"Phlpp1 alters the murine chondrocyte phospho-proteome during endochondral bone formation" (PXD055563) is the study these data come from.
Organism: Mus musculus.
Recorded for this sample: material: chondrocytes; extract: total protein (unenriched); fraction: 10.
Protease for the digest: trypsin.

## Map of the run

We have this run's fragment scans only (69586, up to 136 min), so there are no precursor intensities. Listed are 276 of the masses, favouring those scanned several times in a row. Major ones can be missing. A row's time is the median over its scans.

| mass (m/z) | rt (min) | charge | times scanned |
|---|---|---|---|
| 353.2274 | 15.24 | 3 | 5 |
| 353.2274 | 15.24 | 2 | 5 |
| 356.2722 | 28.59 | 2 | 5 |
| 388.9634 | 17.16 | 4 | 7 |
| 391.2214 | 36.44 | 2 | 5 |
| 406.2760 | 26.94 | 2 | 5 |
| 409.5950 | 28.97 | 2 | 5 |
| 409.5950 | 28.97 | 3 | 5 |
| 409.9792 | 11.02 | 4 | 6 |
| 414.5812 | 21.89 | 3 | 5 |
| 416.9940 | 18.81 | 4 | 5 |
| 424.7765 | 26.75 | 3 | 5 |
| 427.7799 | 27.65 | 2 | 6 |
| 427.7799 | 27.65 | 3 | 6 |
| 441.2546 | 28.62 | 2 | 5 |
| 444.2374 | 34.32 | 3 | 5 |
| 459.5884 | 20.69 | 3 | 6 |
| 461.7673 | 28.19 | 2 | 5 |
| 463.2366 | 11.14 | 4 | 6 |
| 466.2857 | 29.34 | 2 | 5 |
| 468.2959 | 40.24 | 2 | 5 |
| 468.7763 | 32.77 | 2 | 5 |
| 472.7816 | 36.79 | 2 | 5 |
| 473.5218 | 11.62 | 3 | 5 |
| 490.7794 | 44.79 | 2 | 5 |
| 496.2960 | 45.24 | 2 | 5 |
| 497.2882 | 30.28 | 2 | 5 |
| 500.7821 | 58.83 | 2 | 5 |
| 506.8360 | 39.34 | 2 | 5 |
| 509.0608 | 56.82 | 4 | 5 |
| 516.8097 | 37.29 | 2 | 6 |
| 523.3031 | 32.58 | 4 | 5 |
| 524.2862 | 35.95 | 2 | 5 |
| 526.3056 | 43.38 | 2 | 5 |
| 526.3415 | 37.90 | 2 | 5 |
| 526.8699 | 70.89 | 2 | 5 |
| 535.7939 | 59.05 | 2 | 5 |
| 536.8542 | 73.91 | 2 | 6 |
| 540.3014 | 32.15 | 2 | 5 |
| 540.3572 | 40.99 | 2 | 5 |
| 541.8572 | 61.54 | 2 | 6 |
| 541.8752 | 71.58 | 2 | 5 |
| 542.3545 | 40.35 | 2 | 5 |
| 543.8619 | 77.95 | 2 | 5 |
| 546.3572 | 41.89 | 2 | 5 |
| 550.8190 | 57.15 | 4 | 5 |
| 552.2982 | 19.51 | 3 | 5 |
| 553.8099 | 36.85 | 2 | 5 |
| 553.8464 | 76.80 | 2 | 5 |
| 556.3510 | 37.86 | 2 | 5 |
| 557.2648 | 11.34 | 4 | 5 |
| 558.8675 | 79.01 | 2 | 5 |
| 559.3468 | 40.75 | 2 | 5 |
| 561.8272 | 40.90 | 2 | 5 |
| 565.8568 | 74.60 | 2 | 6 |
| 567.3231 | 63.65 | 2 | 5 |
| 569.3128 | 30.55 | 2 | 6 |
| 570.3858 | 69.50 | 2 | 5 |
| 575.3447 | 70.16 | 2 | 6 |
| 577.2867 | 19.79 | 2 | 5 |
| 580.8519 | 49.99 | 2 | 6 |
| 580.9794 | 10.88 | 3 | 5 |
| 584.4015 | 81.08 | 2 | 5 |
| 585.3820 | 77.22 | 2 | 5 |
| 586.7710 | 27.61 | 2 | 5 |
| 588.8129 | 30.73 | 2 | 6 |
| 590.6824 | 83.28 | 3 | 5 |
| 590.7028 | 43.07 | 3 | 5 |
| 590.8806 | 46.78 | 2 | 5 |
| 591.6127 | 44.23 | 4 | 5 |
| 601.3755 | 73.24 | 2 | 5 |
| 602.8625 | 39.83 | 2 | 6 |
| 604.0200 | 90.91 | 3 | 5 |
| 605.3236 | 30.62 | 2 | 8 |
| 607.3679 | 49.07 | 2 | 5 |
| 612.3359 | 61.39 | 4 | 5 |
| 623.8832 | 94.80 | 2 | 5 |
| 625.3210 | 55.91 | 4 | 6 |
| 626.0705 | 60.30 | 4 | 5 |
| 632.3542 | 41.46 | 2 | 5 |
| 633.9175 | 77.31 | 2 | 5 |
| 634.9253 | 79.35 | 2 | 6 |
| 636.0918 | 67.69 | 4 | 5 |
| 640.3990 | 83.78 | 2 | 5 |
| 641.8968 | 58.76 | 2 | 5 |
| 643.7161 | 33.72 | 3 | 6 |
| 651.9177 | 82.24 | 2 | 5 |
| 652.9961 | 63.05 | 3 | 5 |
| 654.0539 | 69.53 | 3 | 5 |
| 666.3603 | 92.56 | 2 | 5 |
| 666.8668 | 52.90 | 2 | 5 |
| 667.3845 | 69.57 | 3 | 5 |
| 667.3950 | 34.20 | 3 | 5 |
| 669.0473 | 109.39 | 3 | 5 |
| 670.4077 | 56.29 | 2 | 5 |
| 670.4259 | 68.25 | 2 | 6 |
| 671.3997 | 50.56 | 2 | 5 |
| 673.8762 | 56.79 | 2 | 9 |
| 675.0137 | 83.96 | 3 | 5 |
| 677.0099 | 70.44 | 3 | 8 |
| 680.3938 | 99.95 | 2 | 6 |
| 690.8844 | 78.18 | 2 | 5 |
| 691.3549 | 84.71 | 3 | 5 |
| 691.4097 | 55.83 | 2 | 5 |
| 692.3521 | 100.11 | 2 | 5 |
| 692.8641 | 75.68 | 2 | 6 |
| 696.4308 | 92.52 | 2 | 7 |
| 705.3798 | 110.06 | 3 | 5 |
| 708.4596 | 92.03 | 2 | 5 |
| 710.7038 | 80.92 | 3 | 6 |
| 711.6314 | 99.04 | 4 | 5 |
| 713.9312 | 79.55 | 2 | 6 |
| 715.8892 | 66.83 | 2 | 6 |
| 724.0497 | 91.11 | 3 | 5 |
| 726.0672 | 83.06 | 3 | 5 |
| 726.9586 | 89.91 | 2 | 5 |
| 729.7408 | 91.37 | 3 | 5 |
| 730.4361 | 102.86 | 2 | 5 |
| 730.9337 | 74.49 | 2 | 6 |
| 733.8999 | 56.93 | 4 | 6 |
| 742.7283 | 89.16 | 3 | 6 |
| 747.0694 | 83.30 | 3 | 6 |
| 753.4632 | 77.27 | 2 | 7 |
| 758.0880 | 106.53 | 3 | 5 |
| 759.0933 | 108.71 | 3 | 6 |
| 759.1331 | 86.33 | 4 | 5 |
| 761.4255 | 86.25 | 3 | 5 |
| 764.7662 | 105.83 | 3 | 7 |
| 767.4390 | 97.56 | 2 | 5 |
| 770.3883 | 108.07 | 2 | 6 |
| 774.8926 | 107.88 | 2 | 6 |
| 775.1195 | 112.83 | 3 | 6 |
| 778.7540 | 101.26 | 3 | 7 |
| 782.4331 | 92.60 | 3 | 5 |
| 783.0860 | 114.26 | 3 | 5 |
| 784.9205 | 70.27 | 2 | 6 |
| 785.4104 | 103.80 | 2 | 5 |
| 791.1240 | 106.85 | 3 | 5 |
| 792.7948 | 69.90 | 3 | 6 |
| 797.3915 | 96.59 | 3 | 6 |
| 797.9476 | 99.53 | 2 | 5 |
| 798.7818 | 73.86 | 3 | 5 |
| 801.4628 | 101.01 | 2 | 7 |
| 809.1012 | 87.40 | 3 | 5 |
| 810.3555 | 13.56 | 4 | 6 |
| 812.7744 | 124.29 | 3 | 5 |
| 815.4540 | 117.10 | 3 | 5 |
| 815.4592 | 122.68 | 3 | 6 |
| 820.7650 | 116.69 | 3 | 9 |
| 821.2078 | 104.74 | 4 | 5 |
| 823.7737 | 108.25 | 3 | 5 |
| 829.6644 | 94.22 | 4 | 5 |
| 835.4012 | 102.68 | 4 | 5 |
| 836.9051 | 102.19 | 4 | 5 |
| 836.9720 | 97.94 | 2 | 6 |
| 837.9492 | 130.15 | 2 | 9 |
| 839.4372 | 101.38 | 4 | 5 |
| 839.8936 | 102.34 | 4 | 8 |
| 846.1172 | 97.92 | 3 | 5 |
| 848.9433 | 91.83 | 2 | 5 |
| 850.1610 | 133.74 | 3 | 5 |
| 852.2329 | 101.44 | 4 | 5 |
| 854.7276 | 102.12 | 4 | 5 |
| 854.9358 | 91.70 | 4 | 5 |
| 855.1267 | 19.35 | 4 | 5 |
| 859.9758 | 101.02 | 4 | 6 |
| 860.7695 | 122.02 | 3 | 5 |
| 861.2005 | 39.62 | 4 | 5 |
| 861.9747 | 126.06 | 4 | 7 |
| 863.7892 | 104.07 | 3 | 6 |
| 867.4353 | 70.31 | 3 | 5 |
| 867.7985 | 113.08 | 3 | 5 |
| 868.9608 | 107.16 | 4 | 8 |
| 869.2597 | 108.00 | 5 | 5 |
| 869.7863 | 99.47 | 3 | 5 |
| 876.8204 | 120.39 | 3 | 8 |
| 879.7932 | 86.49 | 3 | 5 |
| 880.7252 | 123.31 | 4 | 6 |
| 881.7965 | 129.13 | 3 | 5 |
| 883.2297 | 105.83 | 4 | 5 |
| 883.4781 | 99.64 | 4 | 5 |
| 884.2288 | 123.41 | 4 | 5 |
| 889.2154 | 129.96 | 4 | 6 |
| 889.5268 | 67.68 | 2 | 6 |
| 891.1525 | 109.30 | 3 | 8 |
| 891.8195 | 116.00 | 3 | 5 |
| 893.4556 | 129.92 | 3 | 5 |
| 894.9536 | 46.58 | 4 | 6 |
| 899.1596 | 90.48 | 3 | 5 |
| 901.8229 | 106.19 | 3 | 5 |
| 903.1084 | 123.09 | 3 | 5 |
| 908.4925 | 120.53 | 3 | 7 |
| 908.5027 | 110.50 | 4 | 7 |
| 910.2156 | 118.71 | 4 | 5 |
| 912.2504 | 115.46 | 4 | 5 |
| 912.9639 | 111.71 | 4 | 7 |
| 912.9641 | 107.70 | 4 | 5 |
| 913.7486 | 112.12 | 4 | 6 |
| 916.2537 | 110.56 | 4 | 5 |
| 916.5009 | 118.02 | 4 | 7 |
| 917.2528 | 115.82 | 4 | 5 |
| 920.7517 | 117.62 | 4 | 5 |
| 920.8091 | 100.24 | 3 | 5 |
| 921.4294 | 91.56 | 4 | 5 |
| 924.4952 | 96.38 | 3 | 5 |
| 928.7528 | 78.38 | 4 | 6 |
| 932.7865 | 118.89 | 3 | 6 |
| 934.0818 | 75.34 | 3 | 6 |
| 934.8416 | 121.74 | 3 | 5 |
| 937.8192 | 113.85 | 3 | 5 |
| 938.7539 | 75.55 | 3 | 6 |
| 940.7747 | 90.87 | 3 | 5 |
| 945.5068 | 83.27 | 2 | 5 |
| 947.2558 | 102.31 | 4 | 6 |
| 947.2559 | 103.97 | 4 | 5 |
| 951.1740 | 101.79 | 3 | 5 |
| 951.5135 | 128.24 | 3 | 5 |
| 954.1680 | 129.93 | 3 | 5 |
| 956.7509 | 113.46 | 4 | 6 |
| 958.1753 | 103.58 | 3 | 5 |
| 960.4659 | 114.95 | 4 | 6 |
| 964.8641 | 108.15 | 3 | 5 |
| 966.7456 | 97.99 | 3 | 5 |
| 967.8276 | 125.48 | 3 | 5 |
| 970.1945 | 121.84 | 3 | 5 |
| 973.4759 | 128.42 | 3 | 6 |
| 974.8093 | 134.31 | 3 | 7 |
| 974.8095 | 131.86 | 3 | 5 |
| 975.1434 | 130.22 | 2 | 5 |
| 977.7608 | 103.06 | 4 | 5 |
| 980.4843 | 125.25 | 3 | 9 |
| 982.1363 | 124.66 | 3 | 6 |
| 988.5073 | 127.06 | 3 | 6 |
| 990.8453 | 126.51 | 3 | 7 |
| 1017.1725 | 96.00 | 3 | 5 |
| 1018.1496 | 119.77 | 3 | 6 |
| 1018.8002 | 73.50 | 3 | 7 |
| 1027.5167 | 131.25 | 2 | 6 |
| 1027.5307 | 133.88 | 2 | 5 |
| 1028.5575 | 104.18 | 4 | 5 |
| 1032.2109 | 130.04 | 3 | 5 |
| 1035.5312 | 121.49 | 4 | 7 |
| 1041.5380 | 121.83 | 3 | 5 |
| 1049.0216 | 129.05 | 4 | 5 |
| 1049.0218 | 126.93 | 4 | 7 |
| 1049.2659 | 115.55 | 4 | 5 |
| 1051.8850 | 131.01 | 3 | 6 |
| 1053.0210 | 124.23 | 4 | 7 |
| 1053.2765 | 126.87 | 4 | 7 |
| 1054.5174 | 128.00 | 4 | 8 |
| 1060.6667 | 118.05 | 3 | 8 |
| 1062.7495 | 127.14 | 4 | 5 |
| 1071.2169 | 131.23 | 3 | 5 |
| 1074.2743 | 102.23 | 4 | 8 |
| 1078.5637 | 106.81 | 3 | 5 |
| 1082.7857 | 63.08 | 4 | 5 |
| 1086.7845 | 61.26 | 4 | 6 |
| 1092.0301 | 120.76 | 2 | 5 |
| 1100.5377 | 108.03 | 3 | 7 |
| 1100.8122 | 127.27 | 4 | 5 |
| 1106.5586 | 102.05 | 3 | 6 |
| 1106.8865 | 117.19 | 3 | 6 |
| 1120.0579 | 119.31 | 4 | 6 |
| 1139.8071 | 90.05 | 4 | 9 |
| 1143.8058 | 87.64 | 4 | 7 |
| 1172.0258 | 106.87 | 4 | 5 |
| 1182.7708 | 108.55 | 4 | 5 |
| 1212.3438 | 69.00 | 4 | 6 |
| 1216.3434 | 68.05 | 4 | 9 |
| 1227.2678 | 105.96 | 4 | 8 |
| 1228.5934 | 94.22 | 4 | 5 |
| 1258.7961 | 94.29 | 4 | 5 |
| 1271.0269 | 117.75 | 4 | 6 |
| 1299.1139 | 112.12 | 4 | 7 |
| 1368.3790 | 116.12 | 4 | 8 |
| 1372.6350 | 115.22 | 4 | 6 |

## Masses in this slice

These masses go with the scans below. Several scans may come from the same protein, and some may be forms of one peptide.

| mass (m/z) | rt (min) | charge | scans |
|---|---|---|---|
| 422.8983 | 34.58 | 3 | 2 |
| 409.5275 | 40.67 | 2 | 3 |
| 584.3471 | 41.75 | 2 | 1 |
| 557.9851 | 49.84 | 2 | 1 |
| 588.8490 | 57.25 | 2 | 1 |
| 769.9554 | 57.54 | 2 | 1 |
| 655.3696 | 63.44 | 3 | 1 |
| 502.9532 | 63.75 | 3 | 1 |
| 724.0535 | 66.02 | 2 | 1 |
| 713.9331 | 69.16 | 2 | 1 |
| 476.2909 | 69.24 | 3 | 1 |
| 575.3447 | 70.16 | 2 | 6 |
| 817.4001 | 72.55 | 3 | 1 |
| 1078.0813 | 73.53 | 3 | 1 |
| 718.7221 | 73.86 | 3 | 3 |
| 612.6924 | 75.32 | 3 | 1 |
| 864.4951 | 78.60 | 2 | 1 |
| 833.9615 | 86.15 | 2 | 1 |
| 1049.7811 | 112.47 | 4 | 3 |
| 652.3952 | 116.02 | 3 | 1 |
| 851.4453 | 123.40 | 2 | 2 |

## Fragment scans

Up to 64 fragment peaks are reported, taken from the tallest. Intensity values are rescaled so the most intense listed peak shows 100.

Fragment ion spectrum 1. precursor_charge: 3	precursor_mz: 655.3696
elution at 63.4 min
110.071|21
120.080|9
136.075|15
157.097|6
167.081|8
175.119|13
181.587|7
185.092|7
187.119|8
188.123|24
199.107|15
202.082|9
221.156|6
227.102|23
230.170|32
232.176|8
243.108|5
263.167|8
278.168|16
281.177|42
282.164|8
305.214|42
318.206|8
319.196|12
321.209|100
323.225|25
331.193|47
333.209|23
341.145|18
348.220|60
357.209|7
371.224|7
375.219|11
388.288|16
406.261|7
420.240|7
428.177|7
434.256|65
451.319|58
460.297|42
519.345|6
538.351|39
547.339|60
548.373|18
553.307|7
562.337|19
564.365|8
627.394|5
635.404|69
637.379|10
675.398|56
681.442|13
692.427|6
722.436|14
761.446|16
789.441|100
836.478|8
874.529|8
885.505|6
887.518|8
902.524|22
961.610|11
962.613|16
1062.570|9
Ion assignments: y(1) (451.319) | y(2) (538.351) | y(3) (635.404) | y(3) 2+ (318.206) | y(4) (722.436) | y(5) (836.478) | y(7) (1062.570) | b(1) (434.256) | b(2) (547.339) | b(3) (675.398) | b(4) (789.441) | b(5) (902.524) | b(5)-NH3 (885.505) | a(1) (406.261) | a(2) (519.345) | a(4) (761.446) | a(5) (874.529) | int PEN (341.145) | int PENS (428.177) | intact tag (305.214)
Match: [+304.2071]-EIQNLPENSPSK[+304.2071] - 0.99

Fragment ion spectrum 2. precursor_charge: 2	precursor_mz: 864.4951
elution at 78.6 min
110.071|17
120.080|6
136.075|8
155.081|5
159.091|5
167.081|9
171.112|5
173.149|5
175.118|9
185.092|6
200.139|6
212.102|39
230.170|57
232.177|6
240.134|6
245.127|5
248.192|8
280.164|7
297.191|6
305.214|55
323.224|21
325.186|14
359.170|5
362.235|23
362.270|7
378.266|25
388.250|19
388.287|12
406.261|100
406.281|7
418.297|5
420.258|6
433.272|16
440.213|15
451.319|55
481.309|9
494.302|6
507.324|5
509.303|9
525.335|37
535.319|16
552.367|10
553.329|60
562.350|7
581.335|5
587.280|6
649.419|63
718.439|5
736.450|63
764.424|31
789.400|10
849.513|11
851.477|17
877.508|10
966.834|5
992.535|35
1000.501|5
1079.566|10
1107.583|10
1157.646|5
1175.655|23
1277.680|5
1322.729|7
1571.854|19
Ion assignments: y(1) (451.319) | y(2) (552.367) | y(3) (649.419) | y(4) (736.450) | y(5) (851.477) | y(8) (1175.655) | y(9) (1322.729) | b(1) (406.261) | b(2) (553.329) | b(4) (764.424) | b(5) (877.508) | b(6) (992.535) | b(7) (1079.566) | y(4)-H2O (718.439) | y(8)-H2O (1157.646) | b(2)-H2O (535.319) | a(1) (378.266) | a(2) (525.335) | a(5) (849.513) | int SP-H2O (167.081) | int SP (185.092) | int PN (212.102) | int FP (245.127) | int PNI (325.186) | int FPN (359.170) | int PNID (440.213) | F immonium (120.080) | intact tag (305.214)
Match: [+304.2071]-TFPNIDSPTK[+304.2071] - 0.99

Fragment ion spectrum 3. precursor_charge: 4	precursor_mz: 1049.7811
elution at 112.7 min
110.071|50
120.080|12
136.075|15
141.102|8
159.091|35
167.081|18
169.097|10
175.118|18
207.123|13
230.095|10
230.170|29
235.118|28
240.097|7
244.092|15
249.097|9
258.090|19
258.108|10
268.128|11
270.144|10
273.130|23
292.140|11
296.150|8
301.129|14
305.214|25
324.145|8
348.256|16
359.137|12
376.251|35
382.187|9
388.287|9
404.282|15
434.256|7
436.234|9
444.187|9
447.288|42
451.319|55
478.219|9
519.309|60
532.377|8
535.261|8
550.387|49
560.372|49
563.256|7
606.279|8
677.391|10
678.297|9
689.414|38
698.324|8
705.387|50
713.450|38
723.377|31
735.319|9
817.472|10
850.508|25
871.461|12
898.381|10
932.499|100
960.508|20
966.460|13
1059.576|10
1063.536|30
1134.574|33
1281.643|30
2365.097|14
Ion assignments: y(1) (451.319) | y(2) (550.387) | y(3) (713.450) | y(4) (850.508) | b(1) (376.251) | b(2) (447.288) | b(3) (560.372) | b(4) (689.414) | b(5) (817.472) | b(6) (932.499) | b(7) (1063.536) | b(8) (1134.574) | b(9) (1281.643) | b(17) (2365.097) | a(1) (348.256) | a(3) (532.377) | int PA-CO (141.102) | int PA (169.097) | int PH-CO (207.123) | int PC[+57.0215]-CO (230.095) | int PH (235.118) | int EQ-H2O (240.097) | int QD (244.092) | int PC[+57.0215] (258.090) | int EQ (258.108) | int TPA (270.144) | int GPH (292.140) | int HW-CO (296.150) | int HY (301.129) | int HW (324.145) | int PC[+57.0215]T (359.137) | int WQE (444.187) | int GPHW (478.219) | int PATQH (535.261) | int PHWQE (678.297) | int PATQHY (698.324) | H immonium (110.071) | F immonium (120.080) | Y immonium (136.075) | W immonium (159.091) | intact tag (305.214)
Match: [+304.2071]-AALEQDMAFWYGPHWQEIIPC[+57.0215]TPATQHYVK[+304.2071] - 0.90

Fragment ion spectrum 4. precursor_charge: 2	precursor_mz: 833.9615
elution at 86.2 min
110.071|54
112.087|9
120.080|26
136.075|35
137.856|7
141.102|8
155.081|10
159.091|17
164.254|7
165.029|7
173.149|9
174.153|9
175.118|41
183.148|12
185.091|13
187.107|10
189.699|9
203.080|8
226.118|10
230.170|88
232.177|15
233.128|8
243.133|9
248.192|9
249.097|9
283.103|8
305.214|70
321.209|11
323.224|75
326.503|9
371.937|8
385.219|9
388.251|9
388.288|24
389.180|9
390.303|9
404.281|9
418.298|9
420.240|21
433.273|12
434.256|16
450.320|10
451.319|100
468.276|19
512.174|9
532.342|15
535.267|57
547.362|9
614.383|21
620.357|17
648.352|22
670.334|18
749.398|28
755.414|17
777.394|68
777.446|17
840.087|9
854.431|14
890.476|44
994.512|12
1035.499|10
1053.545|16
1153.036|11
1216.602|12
Ion assignments: y(1) (451.319) | y(2) (614.383) | y(3) (777.446) | b(1) (420.240) | b(2) (535.267) | b(3) (648.352) | b(4) (777.394) | b(5) (890.476) | b(6) (1053.545) | b(7) (1216.602) | a(3) (620.357) | a(4) (749.398) | Y immonium (136.075) | intact tag (305.214)
Match: [+304.2071]-DDLELYYK[+304.2071] - 0.99

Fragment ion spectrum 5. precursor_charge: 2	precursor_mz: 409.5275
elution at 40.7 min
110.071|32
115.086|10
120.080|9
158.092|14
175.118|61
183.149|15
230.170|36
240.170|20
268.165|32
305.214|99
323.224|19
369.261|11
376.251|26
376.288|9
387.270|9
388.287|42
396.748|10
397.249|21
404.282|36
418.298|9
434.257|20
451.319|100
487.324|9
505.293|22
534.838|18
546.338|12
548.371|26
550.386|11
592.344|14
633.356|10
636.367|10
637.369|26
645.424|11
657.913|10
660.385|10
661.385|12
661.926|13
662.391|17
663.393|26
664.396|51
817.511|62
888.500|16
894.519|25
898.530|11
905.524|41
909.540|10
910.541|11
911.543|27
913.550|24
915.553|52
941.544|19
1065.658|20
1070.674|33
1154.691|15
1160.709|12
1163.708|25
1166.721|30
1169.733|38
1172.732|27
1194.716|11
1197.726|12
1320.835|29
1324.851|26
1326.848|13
Ion assignments: no ion series assigned
Match: none found

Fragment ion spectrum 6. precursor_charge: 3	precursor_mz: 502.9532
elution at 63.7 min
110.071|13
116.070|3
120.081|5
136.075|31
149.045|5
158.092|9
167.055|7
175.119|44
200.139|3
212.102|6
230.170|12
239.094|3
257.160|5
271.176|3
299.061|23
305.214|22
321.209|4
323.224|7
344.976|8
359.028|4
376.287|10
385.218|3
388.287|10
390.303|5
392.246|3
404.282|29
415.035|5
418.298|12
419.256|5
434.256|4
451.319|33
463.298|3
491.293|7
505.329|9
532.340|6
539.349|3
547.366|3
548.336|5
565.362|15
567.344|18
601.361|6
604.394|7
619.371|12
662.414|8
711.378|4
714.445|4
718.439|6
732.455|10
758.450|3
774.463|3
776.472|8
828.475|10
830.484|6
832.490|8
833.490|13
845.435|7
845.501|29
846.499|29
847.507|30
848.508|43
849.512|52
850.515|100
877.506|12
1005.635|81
Ion assignments: y(1) (451.319) | y(2) (565.362) | y(3) (662.414) | b(1) (404.282) | b(2) (567.344) | b(4) (845.435) | y(2)-NH3 (548.336) | a(1) (376.287) | a(2) (539.349) | Y immonium (136.075) | intact tag (305.214)
Match: [+304.2071]-VYYDPNK[+304.2071] - 0.95

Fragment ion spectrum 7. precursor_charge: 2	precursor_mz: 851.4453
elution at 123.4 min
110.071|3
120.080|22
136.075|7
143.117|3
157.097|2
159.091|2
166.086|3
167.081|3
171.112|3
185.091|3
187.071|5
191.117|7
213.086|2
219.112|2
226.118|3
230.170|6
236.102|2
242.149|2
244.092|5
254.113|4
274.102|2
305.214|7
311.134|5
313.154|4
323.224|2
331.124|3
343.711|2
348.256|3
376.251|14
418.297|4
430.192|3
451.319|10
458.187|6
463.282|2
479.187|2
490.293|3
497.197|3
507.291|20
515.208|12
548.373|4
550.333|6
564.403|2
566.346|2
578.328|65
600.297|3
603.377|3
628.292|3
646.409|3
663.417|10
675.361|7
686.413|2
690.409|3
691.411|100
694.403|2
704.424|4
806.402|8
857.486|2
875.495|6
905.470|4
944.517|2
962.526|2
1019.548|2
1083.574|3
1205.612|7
Ion assignments: y(1) (166.086) | y(2) (313.154) | b(1) (376.251) | b(2) (507.291) | b(3) (578.328) | b(4) (691.411) | b(6) (875.495) | b(7) (962.526) | b(8) (1019.548) | b(10) (1205.612) | b(6)-H2O (857.486) | b(7)-H2O (944.517) | a(1) (348.256) | a(3) (550.333) | a(4) (663.417) | int GL-CO (143.117) | int PS-CO (157.097) | int PS-H2O (167.081) | int GL (171.112) | int PS (185.091) | int GE (187.071) | int AF-CO (191.117) | int AF (219.112) | int GLA (242.149) | int GEG (244.092) | int SGE (274.102) | int SGEG (331.124) | int PSSGE (458.187) | int PSSGEG (515.208) | F immonium (120.080) | intact tag (305.214)
Match: [+304.2071]-AMALPSSGEGLAFF - 0.99

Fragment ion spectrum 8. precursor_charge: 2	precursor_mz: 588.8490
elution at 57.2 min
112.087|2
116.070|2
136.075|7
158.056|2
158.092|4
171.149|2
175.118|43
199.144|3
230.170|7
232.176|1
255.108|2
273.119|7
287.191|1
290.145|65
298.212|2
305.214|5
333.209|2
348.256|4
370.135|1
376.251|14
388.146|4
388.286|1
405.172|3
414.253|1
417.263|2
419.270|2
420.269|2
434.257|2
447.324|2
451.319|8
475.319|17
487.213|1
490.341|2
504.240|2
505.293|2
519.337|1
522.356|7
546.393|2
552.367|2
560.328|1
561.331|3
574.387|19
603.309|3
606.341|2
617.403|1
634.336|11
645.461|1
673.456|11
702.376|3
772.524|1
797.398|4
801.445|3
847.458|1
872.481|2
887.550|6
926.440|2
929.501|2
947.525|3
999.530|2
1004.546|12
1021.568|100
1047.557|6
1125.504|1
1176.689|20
Ion assignments: y(1) (175.118) | y(2) (290.145) | y(3) (405.172) | y(4) (504.240) | y(5) (603.309) | y(6) (702.376) | y(7) (801.445) | b(1) (376.251) | b(2) (475.319) | b(3) (574.387) | b(4) (673.456) | b(5) (772.524) | b(6) (887.550) | y(1)-NH3 (158.092) | y(2)-NH3 (273.119) | y(3)-NH3 (388.146) | y(4)-NH3 (487.213) | a(1) (348.256) | a(2) (447.324) | a(3) (546.393) | a(4) (645.461) | precursor (1176.689) | int VV-CO (171.149) | int VV (199.144) | int VVV (298.212) | R-NH3 immonium (112.087) | intact tag (305.214)
Match: [+304.2071]-AVVVVDDR - 0.99

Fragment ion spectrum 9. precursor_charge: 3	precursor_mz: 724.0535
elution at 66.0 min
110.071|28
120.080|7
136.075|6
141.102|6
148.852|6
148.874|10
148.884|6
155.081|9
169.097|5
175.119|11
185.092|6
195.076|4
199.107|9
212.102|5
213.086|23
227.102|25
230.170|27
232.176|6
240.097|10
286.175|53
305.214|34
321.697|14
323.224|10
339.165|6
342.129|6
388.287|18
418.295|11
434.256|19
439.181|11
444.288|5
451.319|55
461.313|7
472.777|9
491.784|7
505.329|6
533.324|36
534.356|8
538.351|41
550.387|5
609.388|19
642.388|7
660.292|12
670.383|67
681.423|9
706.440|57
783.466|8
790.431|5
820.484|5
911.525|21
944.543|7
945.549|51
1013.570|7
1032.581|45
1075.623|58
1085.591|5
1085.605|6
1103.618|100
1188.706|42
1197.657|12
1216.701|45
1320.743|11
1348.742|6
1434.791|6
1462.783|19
Ion assignments: y(1) (451.319) | b(1) (434.256) | b(2) (533.324) | b(3) (670.383) | b(4) (783.466) | b(5) (911.525) | b(6) 2+ (491.784) | y(2)-CH4SO (534.356) | y(3)-CH4SO (681.423) | a(2) (505.329) | a(3) (642.388) | H immonium (110.071) | F immonium (120.080) | intact tag (305.214)
Match: [+304.2071]-EVHIQAENAEFM[+15.9949]K[+304.2071] - 0.99
Probable second peptide in the scan: [+304.2071]-RPISADSAIMNPASK[+304.2071], 3+, precursor 722.74. Ions: y(2) (538.351) | y(3) (609.388) | y(4) (706.440) | y(5) (820.484) | b(6) (944.543)

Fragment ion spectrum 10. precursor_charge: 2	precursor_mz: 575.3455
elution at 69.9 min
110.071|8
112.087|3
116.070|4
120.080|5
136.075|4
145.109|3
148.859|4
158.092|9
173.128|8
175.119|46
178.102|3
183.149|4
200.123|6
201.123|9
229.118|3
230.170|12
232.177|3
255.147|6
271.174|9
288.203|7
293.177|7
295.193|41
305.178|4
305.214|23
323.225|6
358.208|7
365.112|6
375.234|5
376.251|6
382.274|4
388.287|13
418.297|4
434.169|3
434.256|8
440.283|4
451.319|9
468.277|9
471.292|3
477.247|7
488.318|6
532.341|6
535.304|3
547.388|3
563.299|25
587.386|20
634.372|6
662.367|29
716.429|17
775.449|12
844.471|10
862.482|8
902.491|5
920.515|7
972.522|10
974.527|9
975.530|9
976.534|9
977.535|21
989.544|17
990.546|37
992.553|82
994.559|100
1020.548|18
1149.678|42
Ion assignments: y(1) (175.119) | y(2) (288.203) | y(3) (375.234) | y(4) (488.318) | y(5) (587.386) | y(6) (716.429) | b(1) (434.256) | b(2) (563.299) | b(3) (662.367) | b(4) (775.449) | b(5) (862.482) | y(1)-NH3 (158.092) | y(2)-NH3 (271.174) | y(3)-NH3 (358.208) | y(4)-NH3 (471.292) | b(5)-H2O (844.471) | a(2) (535.304) | a(3) (634.372) | precursor (1149.678) | R-NH3 immonium (112.087) | intact tag (305.214)
Match: [+304.2071]-EEVLSLR - 0.99

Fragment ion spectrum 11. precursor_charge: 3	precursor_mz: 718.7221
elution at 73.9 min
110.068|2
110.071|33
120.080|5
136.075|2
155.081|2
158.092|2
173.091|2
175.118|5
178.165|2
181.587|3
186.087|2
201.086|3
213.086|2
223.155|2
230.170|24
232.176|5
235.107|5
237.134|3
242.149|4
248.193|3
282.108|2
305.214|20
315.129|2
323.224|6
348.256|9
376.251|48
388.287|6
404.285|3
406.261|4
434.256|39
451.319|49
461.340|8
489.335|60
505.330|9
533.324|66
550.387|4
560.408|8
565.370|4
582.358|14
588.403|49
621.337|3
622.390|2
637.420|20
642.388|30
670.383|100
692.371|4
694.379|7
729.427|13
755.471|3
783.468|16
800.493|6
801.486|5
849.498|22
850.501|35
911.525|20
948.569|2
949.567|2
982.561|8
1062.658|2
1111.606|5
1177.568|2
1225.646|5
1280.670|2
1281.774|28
Compared with scan 9, this peptide measures about 15.99 Da lighter. Recurring here: that scan's b(1), b(2), b(3), b(4), b(5) and y(1).
Ion assignments: y(1) (451.319) | y(2) (582.358) | y(3) (729.427) | b(1) (434.256) | b(2) (533.324) | b(3) (670.383) | b(4) (783.468) | b(5) (911.525) | b(6) (982.561) | b(7) (1111.606) | b(8) (1225.646) | a(1) (406.261) | a(2) (505.330) | a(3) (642.388) | a(4) (755.471) | int NA-CO (158.092) | int AE-CO (173.091) | int NA (186.087) | int AE (201.086) | int VH (237.134) | int IQ (242.149) | int AEN (315.129) | H immonium (110.071) | F immonium (120.080) | intact tag (305.214)
Match: [+304.2071]-EVHIQAENAEFMK[+304.2071] - 0.99
Probable second peptide in the scan: [+304.2071]-ALVPDSVK[+304.2071], 2+, precursor 718.95. Ions: b(2) (489.335) | y(2) (550.387) | b(3) (588.403) | y(3) (637.420) | y(5) (849.498) | y(6) (948.569)

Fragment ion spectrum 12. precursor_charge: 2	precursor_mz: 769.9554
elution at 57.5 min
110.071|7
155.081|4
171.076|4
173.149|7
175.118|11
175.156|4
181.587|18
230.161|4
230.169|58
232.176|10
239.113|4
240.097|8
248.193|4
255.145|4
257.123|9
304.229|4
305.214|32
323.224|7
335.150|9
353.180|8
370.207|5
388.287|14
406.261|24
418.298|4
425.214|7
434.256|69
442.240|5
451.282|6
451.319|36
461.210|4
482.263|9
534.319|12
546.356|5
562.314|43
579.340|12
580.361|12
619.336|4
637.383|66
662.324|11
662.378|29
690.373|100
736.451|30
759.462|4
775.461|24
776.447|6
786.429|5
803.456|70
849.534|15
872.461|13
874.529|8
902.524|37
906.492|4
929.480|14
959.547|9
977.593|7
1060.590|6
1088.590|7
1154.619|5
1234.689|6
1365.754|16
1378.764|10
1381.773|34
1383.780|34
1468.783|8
Ion assignments: y(1) (451.319) | y(2) (580.361) | y(3) (637.383) | y(4) (736.451) | y(5) (849.534) | y(6) (977.593) | b(1) (434.256) | b(2) (562.314) | b(3) (690.373) | b(4) (803.456) | b(5) (902.524) | b(6) (959.547) | b(7) (1088.590) | b(4)-NH3 (786.429) | a(1) (406.261) | a(2) (534.319) | a(3) (662.378) | a(4) (775.461) | a(5) (874.529) | a(7) (1060.590) | int QQ (257.123) | int QQL (370.207) | intact tag (305.214)
Match: [+304.2071]-EQQLVGEK[+304.2071] - 0.99

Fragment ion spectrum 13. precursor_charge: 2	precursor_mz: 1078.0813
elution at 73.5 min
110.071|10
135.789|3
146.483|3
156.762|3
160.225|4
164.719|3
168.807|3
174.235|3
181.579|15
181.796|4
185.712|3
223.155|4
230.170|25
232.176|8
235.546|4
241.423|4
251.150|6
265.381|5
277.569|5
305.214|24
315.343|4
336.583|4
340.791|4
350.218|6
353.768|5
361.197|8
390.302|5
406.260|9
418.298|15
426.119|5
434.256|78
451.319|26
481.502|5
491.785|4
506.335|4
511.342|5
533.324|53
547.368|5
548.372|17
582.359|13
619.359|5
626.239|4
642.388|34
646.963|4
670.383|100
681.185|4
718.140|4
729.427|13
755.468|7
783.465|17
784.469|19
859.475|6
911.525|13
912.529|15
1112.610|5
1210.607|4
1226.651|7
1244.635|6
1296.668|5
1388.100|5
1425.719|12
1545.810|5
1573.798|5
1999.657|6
Ion assignments: y(1) (451.319) | y(2) (582.359) | y(3) (729.427) | b(1) (434.256) | b(2) (533.324) | b(3) (670.383) | b(4) (783.465) | b(5) (911.525) | b(6) 2+ (491.785) | b(10) (1425.719) | a(1) (406.260) | a(3) (642.388) | a(4) (755.468) | int HI-CO (223.155) | int HI (251.150) | int VHI (350.218) | H immonium (110.071) | intact tag (305.214) | b(4) iso1 (784.469) | b(5) iso1 (912.529)
Match: [+304.2071]-EVHIQAENAEFMK[+304.2071] picked at isotope +1 - 0.99

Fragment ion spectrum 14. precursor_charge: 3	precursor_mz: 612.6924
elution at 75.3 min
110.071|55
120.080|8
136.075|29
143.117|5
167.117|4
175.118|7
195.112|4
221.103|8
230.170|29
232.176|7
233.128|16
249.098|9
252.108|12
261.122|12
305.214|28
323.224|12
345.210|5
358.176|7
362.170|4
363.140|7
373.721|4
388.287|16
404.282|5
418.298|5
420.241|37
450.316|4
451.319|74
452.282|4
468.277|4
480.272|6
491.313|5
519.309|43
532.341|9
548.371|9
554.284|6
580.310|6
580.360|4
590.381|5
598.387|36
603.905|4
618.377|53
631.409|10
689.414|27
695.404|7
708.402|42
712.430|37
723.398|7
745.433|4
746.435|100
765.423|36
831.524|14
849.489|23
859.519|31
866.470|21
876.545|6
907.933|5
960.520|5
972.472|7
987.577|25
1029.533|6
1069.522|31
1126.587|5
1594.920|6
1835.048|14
Ion assignments: y(1) (451.319) | y(2) (598.387) | y(3) (712.430) | y(4) (849.489) | b(1) (420.241) | b(2) (519.309) | b(3) (618.377) | b(4) (689.414) | b(5) (746.435) | b(6) (859.519) | b(7) (987.577) | y(3)-NH3 (695.404) | y(5)-NH3 (960.520) | a(2) (491.313) | a(3) (590.381) | a(6) (831.524) | int HN (252.108) | H immonium (110.071) | F immonium (120.080) | intact tag (305.214)
Match: [+304.2071]-DVVAGIQHNFK[+304.2071] - 0.99

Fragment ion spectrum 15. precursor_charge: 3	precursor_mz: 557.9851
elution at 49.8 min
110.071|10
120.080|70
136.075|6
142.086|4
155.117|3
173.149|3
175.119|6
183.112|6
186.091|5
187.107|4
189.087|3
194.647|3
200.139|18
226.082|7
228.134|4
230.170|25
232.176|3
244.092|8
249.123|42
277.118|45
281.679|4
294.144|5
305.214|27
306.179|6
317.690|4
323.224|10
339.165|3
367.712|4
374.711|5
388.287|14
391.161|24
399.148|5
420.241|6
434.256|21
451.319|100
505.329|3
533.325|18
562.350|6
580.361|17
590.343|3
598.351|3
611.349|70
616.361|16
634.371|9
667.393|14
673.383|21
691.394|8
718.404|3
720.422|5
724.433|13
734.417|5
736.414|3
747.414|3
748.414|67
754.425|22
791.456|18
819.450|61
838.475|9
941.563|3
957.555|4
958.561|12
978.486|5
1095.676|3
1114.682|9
Ion assignments: y(1) (451.319) | y(2) (580.361) | y(3) (667.393) | y(4) (754.425) | b(1) (434.256) | b(2) (533.325) | b(3) (634.371) | b(4) (691.394) | b(5) (748.414) | b(6) (819.450) | y(2)-H2O (562.350) | y(2)-H2O 2+ (281.679) | y(4)-H2O (736.414) | b(3)-H2O (616.361) | b(4)-H2O (673.383) | a(2) (505.329) | a(5) (720.422) | a(6) (791.456) | int VS (187.107) | int GAV (228.134) | intact tag (305.214)
Match: [+304.2071]-EVTGGAVSSEK[+304.2071] - 0.99

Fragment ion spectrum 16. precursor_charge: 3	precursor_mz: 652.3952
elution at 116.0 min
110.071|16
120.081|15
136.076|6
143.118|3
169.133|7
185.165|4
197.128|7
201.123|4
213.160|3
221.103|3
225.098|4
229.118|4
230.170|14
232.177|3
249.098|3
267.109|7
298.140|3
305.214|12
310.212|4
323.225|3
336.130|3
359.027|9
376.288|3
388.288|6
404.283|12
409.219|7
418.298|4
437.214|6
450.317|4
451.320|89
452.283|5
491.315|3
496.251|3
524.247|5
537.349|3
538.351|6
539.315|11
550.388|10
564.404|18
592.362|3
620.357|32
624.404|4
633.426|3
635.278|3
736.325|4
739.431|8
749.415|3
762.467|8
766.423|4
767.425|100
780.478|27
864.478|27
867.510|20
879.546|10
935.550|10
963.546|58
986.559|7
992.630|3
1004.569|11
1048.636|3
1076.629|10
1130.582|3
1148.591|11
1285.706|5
Ion assignments: y(1) (451.320) | y(2) (564.404) | y(4) (780.478) | y(5) (879.546) | y(6) (992.630) | b(1) (404.283) | b(2) (491.315) | b(3) (620.357) | b(4) (767.425) | b(5) (864.478) | b(6) (963.546) | b(7) (1076.629) | y(3)-H2O (633.426) | y(4)-H2O (762.467) | y(7)-H2O 2+ (537.349) | b(4)-H2O (749.415) | a(1) (376.288) | a(3) (592.362) | a(4) (739.431) | a(6) (935.550) | a(7) (1048.636) | int PV-CO (169.133) | int VI-CO (185.165) | int PV (197.128) | int SL (201.123) | int VI (213.160) | int VE (229.118) | int PVI (310.212) | F immonium (120.081) | intact tag (305.214)
Match: [+304.2071]-VSEFPVIVESLK[+304.2071] - 0.99

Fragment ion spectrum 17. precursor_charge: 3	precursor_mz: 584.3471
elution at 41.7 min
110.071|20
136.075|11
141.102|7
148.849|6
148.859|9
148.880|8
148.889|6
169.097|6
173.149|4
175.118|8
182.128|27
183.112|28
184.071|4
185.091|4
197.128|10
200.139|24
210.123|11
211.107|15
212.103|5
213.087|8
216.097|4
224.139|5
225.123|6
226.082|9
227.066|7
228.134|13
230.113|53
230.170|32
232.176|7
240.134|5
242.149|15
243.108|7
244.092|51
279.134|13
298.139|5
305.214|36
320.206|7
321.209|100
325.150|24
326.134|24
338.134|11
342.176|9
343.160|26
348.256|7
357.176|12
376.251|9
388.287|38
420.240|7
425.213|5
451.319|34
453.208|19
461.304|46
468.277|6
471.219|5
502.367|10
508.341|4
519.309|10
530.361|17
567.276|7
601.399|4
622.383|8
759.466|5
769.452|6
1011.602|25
Ion assignments: no ion series assigned
Match: no reliable match

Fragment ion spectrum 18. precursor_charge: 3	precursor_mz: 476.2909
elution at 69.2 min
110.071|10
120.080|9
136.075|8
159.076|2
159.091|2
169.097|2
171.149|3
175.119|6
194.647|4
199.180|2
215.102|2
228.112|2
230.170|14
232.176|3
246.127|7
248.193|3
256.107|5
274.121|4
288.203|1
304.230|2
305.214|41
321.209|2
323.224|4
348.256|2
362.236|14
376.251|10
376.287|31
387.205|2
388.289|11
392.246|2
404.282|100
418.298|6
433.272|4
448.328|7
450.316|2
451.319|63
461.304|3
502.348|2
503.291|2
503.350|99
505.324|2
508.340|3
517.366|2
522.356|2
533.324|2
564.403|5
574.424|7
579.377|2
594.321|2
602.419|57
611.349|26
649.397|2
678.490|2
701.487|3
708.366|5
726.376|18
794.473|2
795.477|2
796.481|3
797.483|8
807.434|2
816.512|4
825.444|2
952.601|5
Ion assignments: y(1) (451.319) | y(2) (611.349) | y(3) (726.376) | y(4) (825.444) | b(1) (404.282) | b(2) (503.350) | b(3) (602.419) | b(4) (701.487) | b(5) (816.512) | y(2)-NH3 (594.321) | y(3)-H2O (708.366) | y(4)-H2O (807.434) | y(6)-H2O 2+ (503.291) | a(1) (376.287) | a(3) (574.424) | int VD (215.102) | intact tag (305.214)
Match: [+304.2071]-VVVVDC[+57.0215]K[+304.2071] - 0.99

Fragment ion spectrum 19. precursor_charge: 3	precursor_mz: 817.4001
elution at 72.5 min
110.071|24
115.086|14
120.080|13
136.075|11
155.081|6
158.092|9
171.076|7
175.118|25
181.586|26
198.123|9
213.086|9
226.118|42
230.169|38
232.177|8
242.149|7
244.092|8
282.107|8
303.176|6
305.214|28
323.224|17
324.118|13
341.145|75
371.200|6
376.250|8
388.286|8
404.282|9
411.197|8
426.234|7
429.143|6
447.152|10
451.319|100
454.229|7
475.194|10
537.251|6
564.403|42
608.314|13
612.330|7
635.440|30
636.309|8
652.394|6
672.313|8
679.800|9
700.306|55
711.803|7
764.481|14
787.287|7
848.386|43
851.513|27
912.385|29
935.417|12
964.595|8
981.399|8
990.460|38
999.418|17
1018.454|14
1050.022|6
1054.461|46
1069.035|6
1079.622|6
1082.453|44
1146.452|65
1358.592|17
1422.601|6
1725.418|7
Ion assignments: y(1) (451.319) | y(2) (564.403) | y(3) (635.440) | y(4) (764.481) | y(5) (851.513) | y(6) (964.595) | y(7) (1079.622) | b(3) (475.194) | b(5) (700.306) | b(7) (912.385) | b(8) (999.418) | b(9) (1146.452) | b(3)-CH4SO (411.197) | b(5)-CH4SO (636.309) | b(7)-CH4SO (848.386) | b(8)-CH4SO (935.417) | b(8)-H2O (981.399) | b(9)-CH4SO (1082.453) | a(5) (672.313) | int QPD (341.145) | int PDSM[+15.9949] (447.152) | int PQDL (454.229) | intact tag (305.214)
Match: [+42.0106]-M[+15.9949]ERPQPDSM[+15.9949]PQDLSEALK[+304.2071] - 0.99

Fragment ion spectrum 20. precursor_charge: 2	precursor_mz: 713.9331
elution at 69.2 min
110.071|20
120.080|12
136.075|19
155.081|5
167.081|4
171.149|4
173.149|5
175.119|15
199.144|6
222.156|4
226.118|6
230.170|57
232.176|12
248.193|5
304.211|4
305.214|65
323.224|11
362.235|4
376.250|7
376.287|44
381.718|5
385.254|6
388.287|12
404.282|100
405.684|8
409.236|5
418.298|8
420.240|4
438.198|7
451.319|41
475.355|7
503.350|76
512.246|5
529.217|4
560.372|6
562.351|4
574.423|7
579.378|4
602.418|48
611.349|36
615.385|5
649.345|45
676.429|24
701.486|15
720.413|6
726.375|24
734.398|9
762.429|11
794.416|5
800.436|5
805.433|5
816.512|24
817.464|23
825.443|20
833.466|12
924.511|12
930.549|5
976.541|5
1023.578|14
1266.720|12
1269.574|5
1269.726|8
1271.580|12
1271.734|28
The same neutral mass as scan 18, in a different charge state and at about the same time. Recurring here: that scan's b(2), b(3), b(4), b(5), y(1), y(2), y(3) and y(4).
Ion assignments: y(1) (451.319) | y(2) (611.349) | y(3) (726.375) | y(4) (825.443) | y(5) (924.511) | y(6) (1023.578) | b(1) (404.282) | b(2) (503.350) | b(3) (602.418) | b(4) (701.486) | b(5) (816.512) | b(6) (976.541) | a(1) (376.287) | a(2) (475.355) | a(3) (574.423) | int VV-CO (171.149) | int VV (199.144) | intact tag (305.214)
Match: [+304.2071]-VVVVDC[+57.0215]K[+304.2071] - 0.99

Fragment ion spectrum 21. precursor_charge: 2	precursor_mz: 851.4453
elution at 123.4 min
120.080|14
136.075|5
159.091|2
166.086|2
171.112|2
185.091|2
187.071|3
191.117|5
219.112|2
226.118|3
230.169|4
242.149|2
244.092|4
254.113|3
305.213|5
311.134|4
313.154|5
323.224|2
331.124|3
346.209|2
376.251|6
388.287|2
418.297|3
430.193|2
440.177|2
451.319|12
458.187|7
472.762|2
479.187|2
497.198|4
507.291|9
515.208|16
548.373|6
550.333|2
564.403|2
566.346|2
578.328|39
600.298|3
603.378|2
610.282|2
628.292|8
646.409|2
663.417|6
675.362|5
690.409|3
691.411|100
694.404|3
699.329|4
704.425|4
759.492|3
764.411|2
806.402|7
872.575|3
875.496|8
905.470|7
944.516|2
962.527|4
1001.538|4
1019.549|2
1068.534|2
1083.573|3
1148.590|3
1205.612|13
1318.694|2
Same precursor as scan 7 and at about the same time. Shared peaks include scan 7's b(3), b(4), b(6), b(7), b(8), b(10), y(1) and y(2).
Ion assignments: y(1) (166.086) | y(2) (313.154) | b(1) (376.251) | b(2) (507.291) | b(3) (578.328) | b(4) (691.411) | b(6) (875.496) | b(7) (962.527) | b(8) (1019.549) | b(9) (1148.590) | b(10) (1205.612) | b(11) (1318.694) | b(7)-H2O (944.516) | b(8)-H2O (1001.538) | a(3) (550.333) | a(4) (663.417) | int GL (171.112) | int PS (185.091) | int GE (187.071) | int AF-CO (191.117) | int AF (219.112) | int GLA (242.149) | int GEG (244.092) | int SGEG (331.124) | int PSSGE (458.187) | int PSSGEG (515.208) | F immonium (120.080) | intact tag (305.213)
Match: [+304.2071]-AMALPSSGEGLAFF - 0.99

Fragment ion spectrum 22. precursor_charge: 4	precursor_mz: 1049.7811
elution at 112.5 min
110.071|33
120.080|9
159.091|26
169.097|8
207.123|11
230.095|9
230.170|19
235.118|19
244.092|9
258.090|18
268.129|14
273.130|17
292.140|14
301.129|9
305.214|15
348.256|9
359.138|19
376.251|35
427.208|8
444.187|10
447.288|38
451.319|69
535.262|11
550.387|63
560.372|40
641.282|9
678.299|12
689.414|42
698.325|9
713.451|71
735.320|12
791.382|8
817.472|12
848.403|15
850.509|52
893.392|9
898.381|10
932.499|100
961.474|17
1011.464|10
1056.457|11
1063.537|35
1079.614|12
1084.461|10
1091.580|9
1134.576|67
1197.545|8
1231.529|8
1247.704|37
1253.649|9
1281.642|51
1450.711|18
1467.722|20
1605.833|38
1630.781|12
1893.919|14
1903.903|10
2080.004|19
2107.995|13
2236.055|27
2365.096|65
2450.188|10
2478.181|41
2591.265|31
Same precursor as scan 3 and at about the same time. Recurring here: scan 3's b(7), b(8), b(9), b(17), y(1), y(2), y(3) and y(4).
Ion assignments: y(1) (451.319) | y(2) (550.387) | y(3) (713.451) | y(4) (850.509) | y(6) (1079.614) | y(8) (1247.704) | y(11) (1605.833) | b(1) (376.251) | b(2) (447.288) | b(3) (560.372) | b(4) (689.414) | b(5) (817.472) | b(6) (932.499) | b(7) (1063.537) | b(8) (1134.576) | b(9) (1281.642) | b(10) (1467.722) | b(11) (1630.781) | b(15) (2107.995) | b(16) (2236.055) | b(17) (2365.096) | b(18) (2478.181) | b(19) (2591.265) | b(14)-H2O (1903.903) | a(1) (348.256) | a(9) (1253.649) | a(15) (2080.004) | a(18) (2450.188) | int PA (169.097) | int PH-CO (207.123) | int PC[+57.0215]-CO (230.095) | int PH (235.118) | int QD (244.092) | int PC[+57.0215] (258.090) | int GPH (292.140) | int HY (301.129) | int PC[+57.0215]T (359.138) | int WQE (444.187) | int PATQH (535.262) | int PHWQE (678.299) | int PATQHY (698.325) | int PHWQEI (791.382) | H immonium (110.071) | F immonium (120.080) | W immonium (159.091) | intact tag (305.214)
Match: [+304.2071]-AALEQDMAFWYGPHWQEIIPC[+57.0215]TPATQHYVK[+304.2071] - 0.99

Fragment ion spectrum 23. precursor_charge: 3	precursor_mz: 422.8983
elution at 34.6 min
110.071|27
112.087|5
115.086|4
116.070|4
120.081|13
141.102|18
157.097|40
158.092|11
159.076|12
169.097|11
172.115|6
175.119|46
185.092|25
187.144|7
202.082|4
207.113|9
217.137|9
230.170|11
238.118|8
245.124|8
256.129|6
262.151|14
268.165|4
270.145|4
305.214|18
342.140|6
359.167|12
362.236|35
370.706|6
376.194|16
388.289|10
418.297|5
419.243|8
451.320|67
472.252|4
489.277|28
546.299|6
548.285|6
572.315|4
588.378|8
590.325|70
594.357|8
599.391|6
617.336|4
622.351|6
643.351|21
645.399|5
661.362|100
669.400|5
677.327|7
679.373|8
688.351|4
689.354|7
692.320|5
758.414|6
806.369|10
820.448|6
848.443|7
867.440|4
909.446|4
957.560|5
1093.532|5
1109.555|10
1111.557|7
Ion assignments: y(1) (175.119) | y(3) (419.243) | y(4) (548.285) | y(5) (677.327) | y(6) (806.369) | b(4) (848.443) | y(1)-NH3 (158.092) | a(4) (820.448) | R-NH3 immonium (112.087) | intact tag (305.214)
Match: [+304.2071]-REEEMIR - 0.90

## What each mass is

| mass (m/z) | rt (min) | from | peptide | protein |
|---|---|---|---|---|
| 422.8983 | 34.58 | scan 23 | [+304.2071]-REEEMIR | Pspc1 |
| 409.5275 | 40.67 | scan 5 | no label | - |
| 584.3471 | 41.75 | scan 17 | no label | - |
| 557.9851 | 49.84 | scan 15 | [+304.2071]-EVTGGAVSSEK[+304.2071] | Cog2 |
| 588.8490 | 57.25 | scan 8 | [+304.2071]-AVVVVDDR | Pspc1 |
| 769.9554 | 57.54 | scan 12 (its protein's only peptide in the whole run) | [+304.2071]-EQQLVGEK[+304.2071] | Dag1 (rests on one peptide) |
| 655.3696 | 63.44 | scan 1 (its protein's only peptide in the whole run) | [+304.2071]-EIQNLPENSPSK[+304.2071] | Ero1b (rests on one peptide) |
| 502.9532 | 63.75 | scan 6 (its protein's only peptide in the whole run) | [+304.2071]-VYYDPNK[+304.2071] | Wdr70 (rests on one peptide) |
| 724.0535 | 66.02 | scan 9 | [+304.2071]-EVHIQAENAEFM[+15.9949]K[+304.2071] | Hmox1 |
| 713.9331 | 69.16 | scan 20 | [+304.2071]-VVVVDC[+57.0215]K[+304.2071] | Timm50 |
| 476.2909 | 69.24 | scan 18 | [+304.2071]-VVVVDC[+57.0215]K[+304.2071] | Timm50 |
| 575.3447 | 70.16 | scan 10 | [+304.2071]-EEVLSLR | Cog2 |
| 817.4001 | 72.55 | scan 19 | [+42.0106]-M[+15.9949]ERPQPDSM[+15.9949]PQDLSEALK[+304.2071] | Hmox1 |
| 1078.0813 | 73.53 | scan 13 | [+304.2071]-EVHIQAENAEFMK[+304.2071] picked at isotope +1 | Hmox1 |
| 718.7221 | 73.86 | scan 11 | [+304.2071]-EVHIQAENAEFMK[+304.2071] | Hmox1 |
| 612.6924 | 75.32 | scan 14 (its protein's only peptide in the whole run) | [+304.2071]-DVVAGIQHNFK[+304.2071] | Nt5dc1 (rests on one peptide) |
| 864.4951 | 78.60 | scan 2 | [+304.2071]-TFPNIDSPTK[+304.2071] | Hmox1 |
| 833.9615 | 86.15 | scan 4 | [+304.2071]-DDLELYYK[+304.2071] | Cog2 |
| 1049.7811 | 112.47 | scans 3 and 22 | [+304.2071]-AALEQDMAFWYGPHWQEIIPC[+57.0215]TPATQHYVK[+304.2071] | Hmox1 |
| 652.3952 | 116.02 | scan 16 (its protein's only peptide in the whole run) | [+304.2071]-VSEFPVIVESLK[+304.2071] | Ric8b (rests on one peptide) |
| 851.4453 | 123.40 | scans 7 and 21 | [+304.2071]-AMALPSSGEGLAFF | Hmox1 |

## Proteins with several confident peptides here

- Scans 2, 3, 7, 9, 11, 13, 19, 21 and 22: 5 peptides of Heme oxygenase 1 (Hmox1, P14901). These scans cover residues 1-18, 23-35, 87-116 and 154-177 of its 289 residues.
- Scans 4, 10 and 15: 3 peptides of Conserved oligomeric Golgi complex subunit 2 (Cog2, Q921L5). These scans cover residues 47-54, 97-103 and 292-302 of its 731 residues.
- Scans 8 and 23: 2 peptides of Paraspeckle component 1 (Pspc1, Q8R326). These scans cover residues 184-191 and 358-364 of its 523 residues.